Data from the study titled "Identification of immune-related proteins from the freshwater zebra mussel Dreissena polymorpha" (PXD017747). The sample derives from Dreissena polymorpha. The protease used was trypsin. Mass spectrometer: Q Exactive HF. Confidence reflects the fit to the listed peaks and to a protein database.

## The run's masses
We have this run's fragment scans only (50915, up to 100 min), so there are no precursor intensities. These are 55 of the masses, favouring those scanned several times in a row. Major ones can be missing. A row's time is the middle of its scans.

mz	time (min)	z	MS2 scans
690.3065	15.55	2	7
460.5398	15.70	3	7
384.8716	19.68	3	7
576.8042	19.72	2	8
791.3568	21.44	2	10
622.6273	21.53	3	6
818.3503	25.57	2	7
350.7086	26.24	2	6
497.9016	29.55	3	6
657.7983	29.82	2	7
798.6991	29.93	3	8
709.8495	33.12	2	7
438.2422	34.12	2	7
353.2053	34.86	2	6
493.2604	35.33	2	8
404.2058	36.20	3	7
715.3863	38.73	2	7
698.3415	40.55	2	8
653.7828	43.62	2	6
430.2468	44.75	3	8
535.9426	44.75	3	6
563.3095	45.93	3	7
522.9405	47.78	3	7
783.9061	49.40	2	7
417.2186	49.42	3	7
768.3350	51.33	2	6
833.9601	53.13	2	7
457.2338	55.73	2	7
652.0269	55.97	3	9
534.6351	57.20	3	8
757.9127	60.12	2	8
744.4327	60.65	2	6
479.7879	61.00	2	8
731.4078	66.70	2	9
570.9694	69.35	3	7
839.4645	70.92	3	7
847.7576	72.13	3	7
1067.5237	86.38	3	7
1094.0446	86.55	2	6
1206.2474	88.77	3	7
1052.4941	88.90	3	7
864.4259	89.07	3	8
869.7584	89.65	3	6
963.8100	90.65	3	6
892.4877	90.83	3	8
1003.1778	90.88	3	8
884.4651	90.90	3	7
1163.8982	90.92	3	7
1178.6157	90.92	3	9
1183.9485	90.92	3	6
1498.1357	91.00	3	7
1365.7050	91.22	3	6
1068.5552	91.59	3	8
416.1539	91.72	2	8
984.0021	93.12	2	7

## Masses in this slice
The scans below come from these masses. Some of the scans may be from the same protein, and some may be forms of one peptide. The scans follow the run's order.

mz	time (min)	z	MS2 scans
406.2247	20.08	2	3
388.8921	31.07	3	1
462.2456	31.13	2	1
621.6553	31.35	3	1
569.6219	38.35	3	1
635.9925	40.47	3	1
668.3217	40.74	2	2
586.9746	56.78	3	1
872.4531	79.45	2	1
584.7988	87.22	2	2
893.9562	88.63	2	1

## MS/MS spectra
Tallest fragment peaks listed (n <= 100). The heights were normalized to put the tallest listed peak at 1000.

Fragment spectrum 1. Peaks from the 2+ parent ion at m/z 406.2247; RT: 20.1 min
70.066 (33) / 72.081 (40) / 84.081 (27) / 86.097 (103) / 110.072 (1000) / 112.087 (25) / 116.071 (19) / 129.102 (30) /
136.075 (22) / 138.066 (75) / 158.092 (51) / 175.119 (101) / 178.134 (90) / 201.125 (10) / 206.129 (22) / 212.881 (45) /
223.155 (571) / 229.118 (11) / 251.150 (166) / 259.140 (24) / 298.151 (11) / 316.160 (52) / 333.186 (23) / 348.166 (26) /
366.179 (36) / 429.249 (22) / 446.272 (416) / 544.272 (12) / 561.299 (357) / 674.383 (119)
Fragment assignments: 175.119 y1, 333.186 y3, 446.272 y4, 561.299 y5, 674.383 y6, 251.150 b2, 366.179 b3, 158.092 y1-NH3, 259.140 y2-NH3, 316.160 y3-NH3, 429.249 y4-NH3, 544.272 y5-NH3, 348.166 b3-H2O, 223.155 a2, 201.125 ID-CO internal, 229.118 ID internal, 86.097 immonium L/I, 110.072 immonium H, 112.087 immonium R-NH3
Call: HIDIGTR, confident, 99%

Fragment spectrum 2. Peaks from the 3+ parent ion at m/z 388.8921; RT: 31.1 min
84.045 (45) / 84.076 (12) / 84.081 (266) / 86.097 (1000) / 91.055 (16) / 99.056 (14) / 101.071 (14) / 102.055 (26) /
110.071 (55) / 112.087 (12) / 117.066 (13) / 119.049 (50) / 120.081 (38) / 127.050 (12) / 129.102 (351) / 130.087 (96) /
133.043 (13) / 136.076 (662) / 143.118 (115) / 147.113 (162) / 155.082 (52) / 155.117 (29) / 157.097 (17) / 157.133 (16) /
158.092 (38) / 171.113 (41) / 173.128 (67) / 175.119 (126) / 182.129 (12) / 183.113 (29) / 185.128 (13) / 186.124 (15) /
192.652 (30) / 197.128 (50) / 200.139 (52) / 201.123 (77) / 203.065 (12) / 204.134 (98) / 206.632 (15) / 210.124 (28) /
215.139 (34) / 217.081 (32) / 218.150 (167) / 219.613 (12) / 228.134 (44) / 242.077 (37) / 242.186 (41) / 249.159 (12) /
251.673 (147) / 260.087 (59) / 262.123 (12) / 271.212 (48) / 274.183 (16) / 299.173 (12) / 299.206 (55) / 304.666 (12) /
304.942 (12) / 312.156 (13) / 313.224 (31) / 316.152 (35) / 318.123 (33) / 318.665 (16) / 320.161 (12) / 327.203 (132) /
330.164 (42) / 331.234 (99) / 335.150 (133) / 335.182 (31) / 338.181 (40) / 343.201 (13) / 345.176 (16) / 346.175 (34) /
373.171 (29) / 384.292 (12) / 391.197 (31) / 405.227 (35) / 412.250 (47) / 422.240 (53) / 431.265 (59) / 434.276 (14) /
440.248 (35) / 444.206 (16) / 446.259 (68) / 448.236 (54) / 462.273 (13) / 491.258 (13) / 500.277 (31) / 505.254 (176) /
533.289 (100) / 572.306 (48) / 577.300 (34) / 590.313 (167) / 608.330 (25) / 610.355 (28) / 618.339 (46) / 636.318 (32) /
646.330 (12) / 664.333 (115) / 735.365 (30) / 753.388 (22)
Fragment assignments: 147.113 y1, 218.150 y2, 331.234 y3, 446.259 y4, 533.289 y5, 590.313 y6, 242.186 b2, 313.224 b3, 129.102 y1-H2O, 130.087 y1-NH3, 200.139 y2-H2O, 201.123 y2-NH3, 572.306 y6-H2O, 735.365 y7-H2O, 143.118 AV-CO internal, 157.133 LA-CO internal, 171.113 AV internal, 185.128 LA internal, 203.065 SD internal, 242.077 GSD-H2O internal, 260.087 GSD internal, 299.206 KAV internal, 316.152 SDL internal, 320.161 VYG internal, 373.171 GSDL internal, 391.197 AVYG internal, 462.273 KAVY internal, 84.081 immonium K-NH3, 86.097 immonium L/I, 136.076 immonium Y
Call: IKAVYGSDLAK, confident, 99%

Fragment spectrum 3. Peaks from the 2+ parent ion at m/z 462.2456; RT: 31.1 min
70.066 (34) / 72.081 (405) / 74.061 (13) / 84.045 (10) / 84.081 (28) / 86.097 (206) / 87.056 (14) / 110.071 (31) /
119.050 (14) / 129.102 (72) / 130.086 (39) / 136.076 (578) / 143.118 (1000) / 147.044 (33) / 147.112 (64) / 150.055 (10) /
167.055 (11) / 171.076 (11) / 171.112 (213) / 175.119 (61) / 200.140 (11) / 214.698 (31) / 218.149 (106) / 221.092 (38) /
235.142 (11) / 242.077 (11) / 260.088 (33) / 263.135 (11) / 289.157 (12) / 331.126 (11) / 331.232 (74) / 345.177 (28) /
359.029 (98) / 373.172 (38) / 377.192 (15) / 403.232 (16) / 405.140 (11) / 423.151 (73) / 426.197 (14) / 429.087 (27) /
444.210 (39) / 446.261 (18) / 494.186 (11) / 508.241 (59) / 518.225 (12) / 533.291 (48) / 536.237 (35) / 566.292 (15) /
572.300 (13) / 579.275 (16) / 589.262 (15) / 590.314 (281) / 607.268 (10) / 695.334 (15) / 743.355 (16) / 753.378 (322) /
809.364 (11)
Relative to scan 2, this peptide measures about 241.18 Da lighter. Shared peaks include that scan's y1, y2, y3, y4, y5 and y6.
Fragment assignments: 147.112 y1, 218.149 y2, 331.232 y3, 446.261 y4, 533.291 y5, 590.314 y6, 753.378 y7, 377.192 y7++, 171.112 b2, 129.102 y1-H2O, 130.086 y1-NH3, 200.140 y2-H2O, 572.300 y6-H2O, 143.118 a2, 221.092 YG internal, 242.077 GSD-H2O internal, 260.088 GSD internal, 373.172 GSDL internal, 423.151 YGSD internal, 72.081 immonium V, 84.081 immonium K-NH3, 86.097 immonium L/I, 136.076 immonium Y
Call: AVYGSDLAK, confident, 99%

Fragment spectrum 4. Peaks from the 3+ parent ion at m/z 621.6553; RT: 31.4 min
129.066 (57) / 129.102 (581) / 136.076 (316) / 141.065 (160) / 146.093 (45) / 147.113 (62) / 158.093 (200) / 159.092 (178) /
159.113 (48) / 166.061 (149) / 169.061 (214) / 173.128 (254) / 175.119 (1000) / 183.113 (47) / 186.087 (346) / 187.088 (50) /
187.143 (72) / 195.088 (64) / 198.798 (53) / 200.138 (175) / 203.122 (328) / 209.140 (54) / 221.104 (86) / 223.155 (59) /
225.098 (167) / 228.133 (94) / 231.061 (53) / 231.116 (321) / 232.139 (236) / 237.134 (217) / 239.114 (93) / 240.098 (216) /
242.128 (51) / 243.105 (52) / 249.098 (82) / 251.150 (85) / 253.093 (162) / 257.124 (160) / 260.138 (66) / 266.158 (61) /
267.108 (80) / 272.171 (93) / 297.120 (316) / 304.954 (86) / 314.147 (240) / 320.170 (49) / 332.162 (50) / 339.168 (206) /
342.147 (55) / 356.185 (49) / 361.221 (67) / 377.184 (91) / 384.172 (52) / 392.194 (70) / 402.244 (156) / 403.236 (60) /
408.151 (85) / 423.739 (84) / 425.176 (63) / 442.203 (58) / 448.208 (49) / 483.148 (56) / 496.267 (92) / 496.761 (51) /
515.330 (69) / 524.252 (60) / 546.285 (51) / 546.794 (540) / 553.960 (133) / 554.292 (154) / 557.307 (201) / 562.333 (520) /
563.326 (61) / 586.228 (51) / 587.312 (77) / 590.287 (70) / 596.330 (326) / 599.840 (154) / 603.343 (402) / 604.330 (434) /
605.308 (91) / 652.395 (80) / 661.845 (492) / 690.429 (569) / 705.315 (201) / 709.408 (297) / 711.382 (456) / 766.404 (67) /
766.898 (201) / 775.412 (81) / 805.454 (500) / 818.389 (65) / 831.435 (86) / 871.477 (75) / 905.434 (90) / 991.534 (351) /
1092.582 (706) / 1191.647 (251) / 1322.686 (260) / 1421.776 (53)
Fragment assignments: 175.119 y1, 562.333 y5, 690.429 y6, 805.454 y7, 403.236 y7++, 991.534 y8, 496.267 y8++, 1092.582 y9, 546.794 y9++, 1191.647 y10, 596.330 y10++, 1322.686 y11, 661.845 y11++, 1421.776 y12, 711.382 y12++, 775.412 y13++, 186.087 b2, 314.147 b3, 442.203 b4, 587.312 y10-H2O++, 766.404 y13-H2O++, 766.898 y13-NH3++, 169.061 b2-NH3, 297.120 b3-NH3, 425.176 b4-NH3, 524.252 b5-NH3, 158.093 a2, 200.138 QV-CO internal, 203.122 VM-CO internal, 228.133 QV internal, 231.116 VM internal, 257.124 QQ internal, 332.162 MVT internal, 159.092 immonium W
Call: ANQQVMVTWDKGTTKR, confident, 99%

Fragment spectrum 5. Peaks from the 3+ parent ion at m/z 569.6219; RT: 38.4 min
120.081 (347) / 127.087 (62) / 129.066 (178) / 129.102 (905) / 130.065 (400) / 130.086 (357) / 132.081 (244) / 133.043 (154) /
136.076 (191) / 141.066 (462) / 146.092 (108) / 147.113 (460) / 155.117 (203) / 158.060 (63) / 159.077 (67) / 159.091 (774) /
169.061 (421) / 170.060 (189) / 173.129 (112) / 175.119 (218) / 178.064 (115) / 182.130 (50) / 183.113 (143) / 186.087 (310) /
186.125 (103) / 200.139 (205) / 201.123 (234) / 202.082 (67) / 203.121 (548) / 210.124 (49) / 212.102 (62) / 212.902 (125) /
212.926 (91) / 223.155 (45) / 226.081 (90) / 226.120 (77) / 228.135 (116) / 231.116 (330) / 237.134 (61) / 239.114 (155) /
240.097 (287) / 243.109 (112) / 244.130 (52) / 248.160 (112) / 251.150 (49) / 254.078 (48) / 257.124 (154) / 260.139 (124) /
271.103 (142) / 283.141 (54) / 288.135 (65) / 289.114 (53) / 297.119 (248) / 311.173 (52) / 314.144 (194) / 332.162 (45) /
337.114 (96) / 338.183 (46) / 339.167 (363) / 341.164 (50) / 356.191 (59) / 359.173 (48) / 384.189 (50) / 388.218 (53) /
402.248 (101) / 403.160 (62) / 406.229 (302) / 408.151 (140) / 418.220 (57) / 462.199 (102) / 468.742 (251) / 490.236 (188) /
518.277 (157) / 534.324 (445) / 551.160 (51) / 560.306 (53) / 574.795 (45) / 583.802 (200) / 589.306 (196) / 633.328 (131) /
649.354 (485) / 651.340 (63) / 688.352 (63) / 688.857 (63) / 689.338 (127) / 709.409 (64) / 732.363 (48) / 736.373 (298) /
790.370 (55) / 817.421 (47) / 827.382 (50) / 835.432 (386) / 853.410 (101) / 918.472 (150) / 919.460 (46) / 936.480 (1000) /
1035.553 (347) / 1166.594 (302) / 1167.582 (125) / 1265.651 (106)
Compared with scan 4, the neutral mass is about 156.10 Da lighter. Shared peaks include scan 4's b2 and b3. Moved by the same mass, divided by the ion's charge: that scan's y5 to 406.229 (y4 here), y6 to 534.324 (y5 here), y7 to 649.354 (y6 here), y8 to 835.432 (y7 here), y8++ to 418.220 (y7++ here).
Fragment assignments: 147.113 y1, 248.160 y2, 406.229 y4, 534.324 y5, 649.354 y6, 835.432 y7, 418.220 y7++, 936.480 y8, 468.742 y8++, 1035.553 y9, 518.277 y9++, 1166.594 y10, 583.802 y10++, 1265.651 y11, 633.328 y11++, 186.087 b2, 314.144 b3, 129.102 y1-H2O, 130.086 y1-NH3, 388.218 y4-H2O, 817.421 y7-H2O, 918.472 y8-H2O, 919.460 y8-NH3, 574.795 y10-H2O++, 688.352 y12-H2O++, 688.857 y12-NH3++, 169.061 b2-NH3, 297.119 b3-NH3, 141.066 GT-H2O internal, 159.077 GT internal, 173.129 VT-CO internal, 183.113 VT-H2O internal, 186.125 KG internal, 200.139 QV-CO internal, 201.123 VT internal, 203.121 VM-CO internal, 228.135 QV internal, 231.116 VM internal, 243.109 NQ internal, 244.130 DK internal, 257.124 QQ internal, 260.139 TW-CO internal, 288.135 TW internal, 332.162 MVT internal, 356.191 QQV internal, 359.173 QVM internal, 403.160 TWD internal, 159.091 immonium W
Call: ANQQVMVTWDKGTTK, confident, 99%

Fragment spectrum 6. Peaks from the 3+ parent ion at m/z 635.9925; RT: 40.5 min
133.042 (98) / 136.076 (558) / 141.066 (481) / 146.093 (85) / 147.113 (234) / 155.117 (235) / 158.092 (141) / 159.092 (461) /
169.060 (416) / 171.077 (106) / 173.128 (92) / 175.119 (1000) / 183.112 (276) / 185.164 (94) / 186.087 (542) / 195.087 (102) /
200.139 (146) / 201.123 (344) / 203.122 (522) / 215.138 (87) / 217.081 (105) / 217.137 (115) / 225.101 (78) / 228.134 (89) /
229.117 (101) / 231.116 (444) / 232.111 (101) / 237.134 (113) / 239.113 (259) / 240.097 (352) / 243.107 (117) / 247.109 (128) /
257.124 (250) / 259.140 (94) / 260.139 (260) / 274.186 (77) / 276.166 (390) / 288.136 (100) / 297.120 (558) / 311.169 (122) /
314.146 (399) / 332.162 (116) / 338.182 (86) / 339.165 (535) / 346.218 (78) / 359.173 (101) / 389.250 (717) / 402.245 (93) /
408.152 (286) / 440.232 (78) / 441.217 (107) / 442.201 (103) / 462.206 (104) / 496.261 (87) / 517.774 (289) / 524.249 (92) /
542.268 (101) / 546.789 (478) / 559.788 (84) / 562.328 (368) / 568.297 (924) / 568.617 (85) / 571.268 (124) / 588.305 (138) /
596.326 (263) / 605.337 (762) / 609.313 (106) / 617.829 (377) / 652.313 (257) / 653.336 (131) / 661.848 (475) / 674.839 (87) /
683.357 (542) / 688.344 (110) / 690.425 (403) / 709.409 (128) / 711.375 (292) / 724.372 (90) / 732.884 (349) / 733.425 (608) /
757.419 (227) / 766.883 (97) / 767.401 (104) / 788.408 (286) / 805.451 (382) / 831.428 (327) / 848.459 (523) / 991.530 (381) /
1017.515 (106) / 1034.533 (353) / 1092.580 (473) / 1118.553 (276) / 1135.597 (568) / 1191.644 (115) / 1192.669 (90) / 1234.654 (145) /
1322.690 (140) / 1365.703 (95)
Relative to scan 4, the neutral mass is about 43.01 Da heavier. The peaks in common include scan 4's b2, b3, b4 and y1. Moved by the same mass, divided by the ion's charge: that scan's y5 to 605.337, y6 to 733.425, y7 to 848.459, y8 to 1034.533, y8++ to 517.774.
Fragment assignments: 175.119 y1, 346.218 y2, 605.337 y5, 733.425 y6, 848.459 y7, 1034.533 y8, 517.774 y8++, 1135.597 y9, 568.297 y9++, 1234.654 y10, 617.829 y10++, 1365.703 y11, 683.357 y11++, 732.884 y12++, 186.087 b2, 314.146 b3, 442.201 b4, 588.305 y5-NH3, 831.428 y7-NH3, 1017.515 y8-NH3, 1118.553 y9-NH3, 559.788 y9-NH3++, 609.313 y10-NH3++, 674.839 y11-NH3++, 724.372 y12-NH3++, 788.408 y13-NH3++, 169.060 b2-NH3, 297.120 b3-NH3, 524.249 b5-NH3, 158.092 a2, 173.128 VT-CO internal, 183.112 VT-H2O internal, 200.139 QV-CO internal, 201.123 VT internal, 203.122 VM-CO internal, 228.134 QV internal, 231.116 VM internal, 243.107 NQ internal, 257.124 QQ internal, 260.139 TW-CO internal, 288.136 TW internal, 332.162 MVT internal, 359.173 QVM internal, 159.092 immonium W
Call: ANQQVMVTWDKGTTK[+43.0058]R, leaning, 75%; or ANQQVMVTWDK[+43.0058]GTTKR, doubtful, 10%; or something else, doubtful, 15%
These differ only in where the modification sits.

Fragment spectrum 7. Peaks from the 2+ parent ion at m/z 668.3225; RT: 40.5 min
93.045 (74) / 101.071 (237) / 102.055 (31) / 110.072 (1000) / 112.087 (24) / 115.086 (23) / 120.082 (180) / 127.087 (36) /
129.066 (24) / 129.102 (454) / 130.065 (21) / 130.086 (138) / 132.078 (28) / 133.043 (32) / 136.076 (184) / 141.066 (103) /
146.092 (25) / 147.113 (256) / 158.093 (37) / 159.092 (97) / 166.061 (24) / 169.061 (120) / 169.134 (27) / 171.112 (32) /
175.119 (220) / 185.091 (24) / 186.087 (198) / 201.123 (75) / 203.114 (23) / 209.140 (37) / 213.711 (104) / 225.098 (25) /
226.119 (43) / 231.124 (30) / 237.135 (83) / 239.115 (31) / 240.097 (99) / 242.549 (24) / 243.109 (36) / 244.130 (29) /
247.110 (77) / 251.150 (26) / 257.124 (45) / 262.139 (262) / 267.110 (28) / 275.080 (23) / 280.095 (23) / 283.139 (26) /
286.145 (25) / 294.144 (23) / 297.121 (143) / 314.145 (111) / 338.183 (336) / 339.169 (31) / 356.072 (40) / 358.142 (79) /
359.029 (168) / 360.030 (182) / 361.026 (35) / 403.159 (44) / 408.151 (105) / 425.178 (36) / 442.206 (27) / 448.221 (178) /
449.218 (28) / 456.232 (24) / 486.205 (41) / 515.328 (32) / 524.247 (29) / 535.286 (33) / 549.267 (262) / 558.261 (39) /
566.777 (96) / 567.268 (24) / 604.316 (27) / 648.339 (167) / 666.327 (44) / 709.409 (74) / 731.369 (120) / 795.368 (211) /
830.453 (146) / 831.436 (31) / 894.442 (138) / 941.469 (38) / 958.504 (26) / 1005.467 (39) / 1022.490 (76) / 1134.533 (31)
Compared with scan 5, this peptide measures about 371.21 Da lighter. Shared peaks include that scan's b2, b3 and y1. Shifted by that mass: scan 5's y10 to 795.368 (y6 here), y11 to 894.442 (y7 here).
Fragment assignments: 147.113 y1, 262.139 y2, 448.221 y3, 549.267 y4, 648.339 y5, 795.368 y6, 894.442 y7, 1022.490 y8, 186.087 b2, 314.145 b3, 442.206 b4, 129.102 y1-H2O, 130.086 y1-NH3, 244.130 y2-H2O, 731.369 y6-CH4SO, 958.504 y8-CH4SO, 1005.467 y8-NH3, 566.777 y9-H2O++, 567.268 y9-NH3++, 169.061 b2-NH3, 297.121 b3-NH3, 425.178 b4-NH3, 524.247 b5-NH3, 158.093 a2, 403.159 TWD internal, 101.071 immonium Q, 159.092 immonium W
Call: ANQQVM[+15.9949]VTWDK, confident, 99%

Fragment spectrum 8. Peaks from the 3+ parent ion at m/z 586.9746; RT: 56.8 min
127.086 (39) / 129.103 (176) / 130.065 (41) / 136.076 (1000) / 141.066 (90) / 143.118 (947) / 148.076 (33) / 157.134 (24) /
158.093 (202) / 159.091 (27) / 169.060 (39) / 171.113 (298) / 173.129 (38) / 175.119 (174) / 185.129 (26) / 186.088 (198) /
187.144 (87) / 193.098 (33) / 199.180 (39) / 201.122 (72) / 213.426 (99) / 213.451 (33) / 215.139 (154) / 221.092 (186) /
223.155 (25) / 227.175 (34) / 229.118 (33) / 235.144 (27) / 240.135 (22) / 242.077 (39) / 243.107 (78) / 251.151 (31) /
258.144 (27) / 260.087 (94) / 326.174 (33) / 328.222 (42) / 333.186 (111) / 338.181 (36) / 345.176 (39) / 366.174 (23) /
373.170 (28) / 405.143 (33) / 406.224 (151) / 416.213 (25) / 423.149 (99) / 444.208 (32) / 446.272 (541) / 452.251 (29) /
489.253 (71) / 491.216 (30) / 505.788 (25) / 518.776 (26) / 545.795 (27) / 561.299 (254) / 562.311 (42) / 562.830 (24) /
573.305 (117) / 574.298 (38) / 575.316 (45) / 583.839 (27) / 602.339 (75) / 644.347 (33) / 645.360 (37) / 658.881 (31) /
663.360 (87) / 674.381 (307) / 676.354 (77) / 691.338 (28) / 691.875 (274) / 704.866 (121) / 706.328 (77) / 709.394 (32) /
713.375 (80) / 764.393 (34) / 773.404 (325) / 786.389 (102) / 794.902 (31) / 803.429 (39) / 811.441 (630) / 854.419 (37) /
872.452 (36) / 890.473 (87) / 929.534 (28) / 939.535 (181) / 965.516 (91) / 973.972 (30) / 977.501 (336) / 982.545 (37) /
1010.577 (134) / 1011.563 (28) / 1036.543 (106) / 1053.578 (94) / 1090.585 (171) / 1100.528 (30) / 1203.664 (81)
Relative to scan 3, this peptide measures about 835.43 Da heavier. The peaks in common include scan 3's b2. Shifted by that mass, divided by the ion's charge: that scan's y1 to 982.545 (y8 here), y2 to 1053.578 (y9 here), y7++ to 794.902 (y14++ here).
Fragment assignments: 175.119 y1, 333.186 y3, 446.272 y4, 561.299 y5, 674.381 y6, 811.441 y7, 406.224 y7++, 982.545 y8, 1053.578 y9, 583.839 y10++, 713.375 y13++, 794.902 y14++, 171.113 b2, 158.093 y1-NH3, 965.516 y8-NH3, 1036.543 y9-NH3, 518.776 y9-NH3++, 575.316 y10-NH3++, 676.354 y12-NH3++, 786.389 y14-NH3++, 704.866 b13-H2O++, 143.118 a2, 157.134 LA-CO internal, 185.129 LA internal, 193.098 YG-CO internal, 201.122 DL-CO internal, 221.092 YG internal, 223.155 HI-CO internal, 229.118 DL internal, 242.077 GSD-H2O internal, 251.151 HI internal, 260.087 GSD internal, 366.174 HID internal, 373.170 GSDL internal, 423.149 YGSD internal, 136.076 immonium Y
Call: AVYGSDLAK[+43.0058]HIDIGTR, leaning, 65%; or [+43.0058]-AVYGSDLAKHIDIGTR, doubtful, 15%; or something else, doubtful, 20%
These differ only in where the modification sits.

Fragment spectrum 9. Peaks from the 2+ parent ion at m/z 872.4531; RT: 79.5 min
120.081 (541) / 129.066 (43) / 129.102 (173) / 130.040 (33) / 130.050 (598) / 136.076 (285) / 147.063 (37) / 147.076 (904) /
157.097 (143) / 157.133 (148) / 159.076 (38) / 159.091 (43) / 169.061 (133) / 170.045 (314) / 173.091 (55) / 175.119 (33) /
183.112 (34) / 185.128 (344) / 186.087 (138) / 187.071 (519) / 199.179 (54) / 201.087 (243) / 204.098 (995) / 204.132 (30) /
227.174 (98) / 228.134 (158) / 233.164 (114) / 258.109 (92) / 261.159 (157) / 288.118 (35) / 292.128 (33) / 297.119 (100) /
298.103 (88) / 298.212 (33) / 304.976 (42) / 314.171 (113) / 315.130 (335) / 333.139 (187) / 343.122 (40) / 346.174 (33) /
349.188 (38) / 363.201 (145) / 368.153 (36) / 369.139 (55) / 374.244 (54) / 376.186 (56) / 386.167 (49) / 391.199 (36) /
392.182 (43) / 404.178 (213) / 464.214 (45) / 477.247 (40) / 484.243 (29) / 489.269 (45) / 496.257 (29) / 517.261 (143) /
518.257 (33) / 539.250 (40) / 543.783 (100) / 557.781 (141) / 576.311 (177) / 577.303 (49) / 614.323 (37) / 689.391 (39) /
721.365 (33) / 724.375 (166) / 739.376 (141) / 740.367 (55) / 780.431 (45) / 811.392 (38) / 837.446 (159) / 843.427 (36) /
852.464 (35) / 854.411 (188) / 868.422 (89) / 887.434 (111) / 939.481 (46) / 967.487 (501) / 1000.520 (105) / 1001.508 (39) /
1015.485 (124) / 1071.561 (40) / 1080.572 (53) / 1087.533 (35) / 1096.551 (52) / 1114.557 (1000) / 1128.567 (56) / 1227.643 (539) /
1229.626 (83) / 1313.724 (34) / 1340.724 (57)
Fragment assignments: 147.076 y1, 204.098 y2, 333.139 y3, 404.178 y4, 517.261 y5, 157.097 b2, 228.134 b3, 391.199 b4, 576.311 b6, 739.376 b7, 854.411 b8, 967.487 b9, 484.243 b9++, 1114.557 b10, 557.781 b10++, 1227.643 b11, 614.323 b11++, 1340.724 b12, 129.066 y1-H2O, 130.050 y1-NH3, 186.087 y2-H2O, 187.071 y2-NH3, 315.130 y3-H2O, 386.167 y4-H2O, 721.365 b7-H2O, 1096.551 b10-H2O, 129.102 a2, 363.201 a4, 157.133 LA-CO internal, 173.091 AE-CO internal, 185.128 LA internal, 199.179 IL-CO internal, 201.087 AE internal, 227.174 IL internal, 233.164 LF-CO internal, 258.109 AEG internal, 261.159 LF internal, 292.128 GAY internal, 298.212 ILA internal, 314.171 LAE internal, 349.188 YGK internal, 374.244 LFI internal, 376.186 DLF internal, 392.182 YDL internal, 464.214 GKYD internal, 489.269 DLFI internal, 539.250 YDLF internal, 120.081 immonium F, 136.076 immonium Y
Call: VGAYGKYDLFILAEGQ, confident, 99%

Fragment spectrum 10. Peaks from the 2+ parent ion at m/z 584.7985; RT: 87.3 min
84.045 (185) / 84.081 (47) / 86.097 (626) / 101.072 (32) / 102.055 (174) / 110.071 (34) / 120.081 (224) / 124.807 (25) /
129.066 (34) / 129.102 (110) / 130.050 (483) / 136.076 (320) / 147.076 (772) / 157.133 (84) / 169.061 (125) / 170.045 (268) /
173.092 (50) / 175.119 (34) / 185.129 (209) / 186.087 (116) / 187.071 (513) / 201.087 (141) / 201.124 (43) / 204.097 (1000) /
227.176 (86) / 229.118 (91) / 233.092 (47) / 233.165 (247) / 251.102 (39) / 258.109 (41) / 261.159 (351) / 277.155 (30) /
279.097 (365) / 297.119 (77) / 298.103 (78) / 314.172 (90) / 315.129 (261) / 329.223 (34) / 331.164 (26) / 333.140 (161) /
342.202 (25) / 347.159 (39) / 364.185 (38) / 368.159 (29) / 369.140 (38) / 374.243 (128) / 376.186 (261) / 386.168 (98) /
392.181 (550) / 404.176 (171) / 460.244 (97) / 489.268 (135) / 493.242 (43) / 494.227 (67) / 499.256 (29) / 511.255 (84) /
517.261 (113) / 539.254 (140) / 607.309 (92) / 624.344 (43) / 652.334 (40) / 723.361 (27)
Compared with scan 9, the neutral mass is about 575.31 Da lighter. Recurring here: that scan's y1, y2, y3, y4 and y5. Moved by the same mass: that scan's b8 to 279.097 (b2 here), b9 to 392.181 (b3 here), b10 to 539.254 (b4 here), b11 to 652.334 (b5 here).
Fragment assignments: 147.076 y1, 204.097 y2, 333.140 y3, 404.176 y4, 517.261 y5, 279.097 b2, 392.181 b3, 539.254 b4, 652.334 b5, 129.066 y1-H2O, 130.050 y1-NH3, 186.087 y2-H2O, 187.071 y2-NH3, 315.129 y3-H2O, 386.168 y4-H2O, 499.256 y5-H2O, 251.102 a2, 364.185 a3, 511.255 a4, 624.344 a5, 157.133 LA-CO internal, 173.092 AE-CO internal, 185.129 LA internal, 201.087 AE internal, 201.124 DL-CO internal, 227.176 IL internal, 229.118 DL internal, 233.165 LF-CO internal, 258.109 AEG internal, 261.159 LF internal, 314.172 LAE internal, 374.243 LFI internal, 376.186 DLF internal, 489.268 DLFI internal, 84.045 immonium E-H2O, 86.097 immonium L/I, 101.072 immonium Q, 102.055 immonium E, 120.081 immonium F, 136.076 immonium Y
Call: YDLFILAEGQ, confident, 99%

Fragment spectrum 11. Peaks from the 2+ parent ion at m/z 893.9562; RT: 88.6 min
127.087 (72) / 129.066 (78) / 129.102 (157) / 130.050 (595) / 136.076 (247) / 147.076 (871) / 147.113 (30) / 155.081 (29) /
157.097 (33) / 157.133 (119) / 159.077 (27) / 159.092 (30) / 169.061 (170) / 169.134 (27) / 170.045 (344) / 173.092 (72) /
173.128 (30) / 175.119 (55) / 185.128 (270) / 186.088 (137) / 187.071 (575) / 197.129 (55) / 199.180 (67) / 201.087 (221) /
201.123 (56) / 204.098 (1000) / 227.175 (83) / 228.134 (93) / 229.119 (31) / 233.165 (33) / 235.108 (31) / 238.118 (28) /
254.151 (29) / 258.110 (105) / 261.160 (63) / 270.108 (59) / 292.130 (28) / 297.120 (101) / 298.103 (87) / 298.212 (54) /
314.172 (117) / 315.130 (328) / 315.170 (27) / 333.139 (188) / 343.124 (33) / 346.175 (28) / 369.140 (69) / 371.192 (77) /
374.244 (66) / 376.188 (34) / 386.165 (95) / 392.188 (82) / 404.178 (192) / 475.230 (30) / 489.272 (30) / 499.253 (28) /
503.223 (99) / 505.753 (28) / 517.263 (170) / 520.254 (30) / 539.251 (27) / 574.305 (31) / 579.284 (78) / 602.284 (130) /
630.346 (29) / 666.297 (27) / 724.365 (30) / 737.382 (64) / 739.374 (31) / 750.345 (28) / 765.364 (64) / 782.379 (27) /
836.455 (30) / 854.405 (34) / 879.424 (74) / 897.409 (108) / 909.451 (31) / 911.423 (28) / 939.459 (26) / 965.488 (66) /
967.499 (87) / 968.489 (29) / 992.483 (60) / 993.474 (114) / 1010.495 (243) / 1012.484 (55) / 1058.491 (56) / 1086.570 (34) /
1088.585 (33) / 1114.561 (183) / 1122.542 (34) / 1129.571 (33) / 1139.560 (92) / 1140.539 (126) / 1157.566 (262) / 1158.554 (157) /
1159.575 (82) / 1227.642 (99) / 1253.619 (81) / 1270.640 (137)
Compared with scan 9, this peptide measures about 43.01 Da heavier. The peaks in common include scan 9's b2, b3, y1, y2, y3, y4 and y5. Shifted by that mass, divided by the ion's charge: that scan's b7 to 782.379, b8 to 897.409, b9 to 1010.495, b9++ to 505.753, b10 to 1157.566.
Fragment assignments: 147.076 y1, 204.098 y2, 333.139 y3, 404.178 y4, 517.263 y5, 630.346 y6, 157.097 b2, 228.134 b3, 782.379 b7, 897.409 b8, 1010.495 b9, 505.753 b9++, 1157.566 b10, 579.284 b10++, 1270.640 b11, 129.066 y1-H2O, 130.050 y1-NH3, 186.088 y2-H2O, 187.071 y2-NH3, 315.130 y3-H2O, 386.165 y4-H2O, 499.253 y5-H2O, 765.364 b7-NH3, 992.483 b9-H2O, 993.474 b9-NH3, 1139.560 b10-H2O, 1140.539 b10-NH3, 1253.619 b11-NH3, 129.102 a2, 1129.571 a10, 157.133 LA-CO internal, 173.092 AE-CO internal, 185.128 LA internal, 199.180 IL-CO internal, 201.087 AE internal, 201.123 DL-CO internal, 227.175 IL internal, 229.119 DL internal, 233.165 LF-CO internal, 235.108 AY internal, 258.110 AEG internal, 261.160 LF internal, 292.130 GAY internal, 298.212 ILA internal, 314.172 LAE internal, 371.192 LAEG internal, 374.244 LFI internal, 376.188 DLF internal, 489.272 DLFI internal, 539.251 YDLF internal, 136.076 immonium Y
Call: VGAYGK[+43.0058]YDLFILAEGQ, fairly confident, 90%

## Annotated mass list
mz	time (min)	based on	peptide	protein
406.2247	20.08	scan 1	HIDIGTR	MIB/HERC2 domain-containing protein (A0A9D3YQA5)
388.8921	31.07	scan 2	IKAVYGSDLAK	MIB/HERC2 domain-containing protein (A0A9D3YQA5)
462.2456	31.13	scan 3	AVYGSDLAK	MIB/HERC2 domain-containing protein (A0A9D3YQA5)
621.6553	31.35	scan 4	ANQQVMVTWDKGTTKR	MIB/HERC2 domain-containing protein (A0A9D3YQA5)
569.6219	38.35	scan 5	ANQQVMVTWDKGTTK	MIB/HERC2 domain-containing protein (A0A9D3YQA5)
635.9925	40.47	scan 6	ANQQVMVTWDKGTTK[+43.0058]R (site uncertain)	MIB/HERC2 domain-containing protein (A0A9D3YQA5)
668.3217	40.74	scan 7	ANQQVM[+15.9949]VTWDK	MIB/HERC2 domain-containing protein (A0A9D3YQA5)
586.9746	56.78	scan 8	AVYGSDLAK[+43.0058]HIDIGTR (uncertain)	MIB/HERC2 domain-containing protein (A0A9D3YQA5), if the peptide is right
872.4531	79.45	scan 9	VGAYGKYDLFILAEGQ	MIB/HERC2 domain-containing protein (A0A9D3YQA5)
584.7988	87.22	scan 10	YDLFILAEGQ	MIB/HERC2 domain-containing protein (A0A9D3YQA5)
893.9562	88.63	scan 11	VGAYGK[+43.0058]YDLFILAEGQ	MIB/HERC2 domain-containing protein (A0A9D3YQA5)

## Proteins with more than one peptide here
- Scans 1, 2, 3, 4, 5, 6, 7, 9, 10 and 11: 8 peptides of MIB/HERC2 domain-containing protein (DPMN_077952, A0A9D3YQA5). These scans cover residues 302-319, 348-363 and 368-383 of its 383 residues. Scan 8 may belong here too.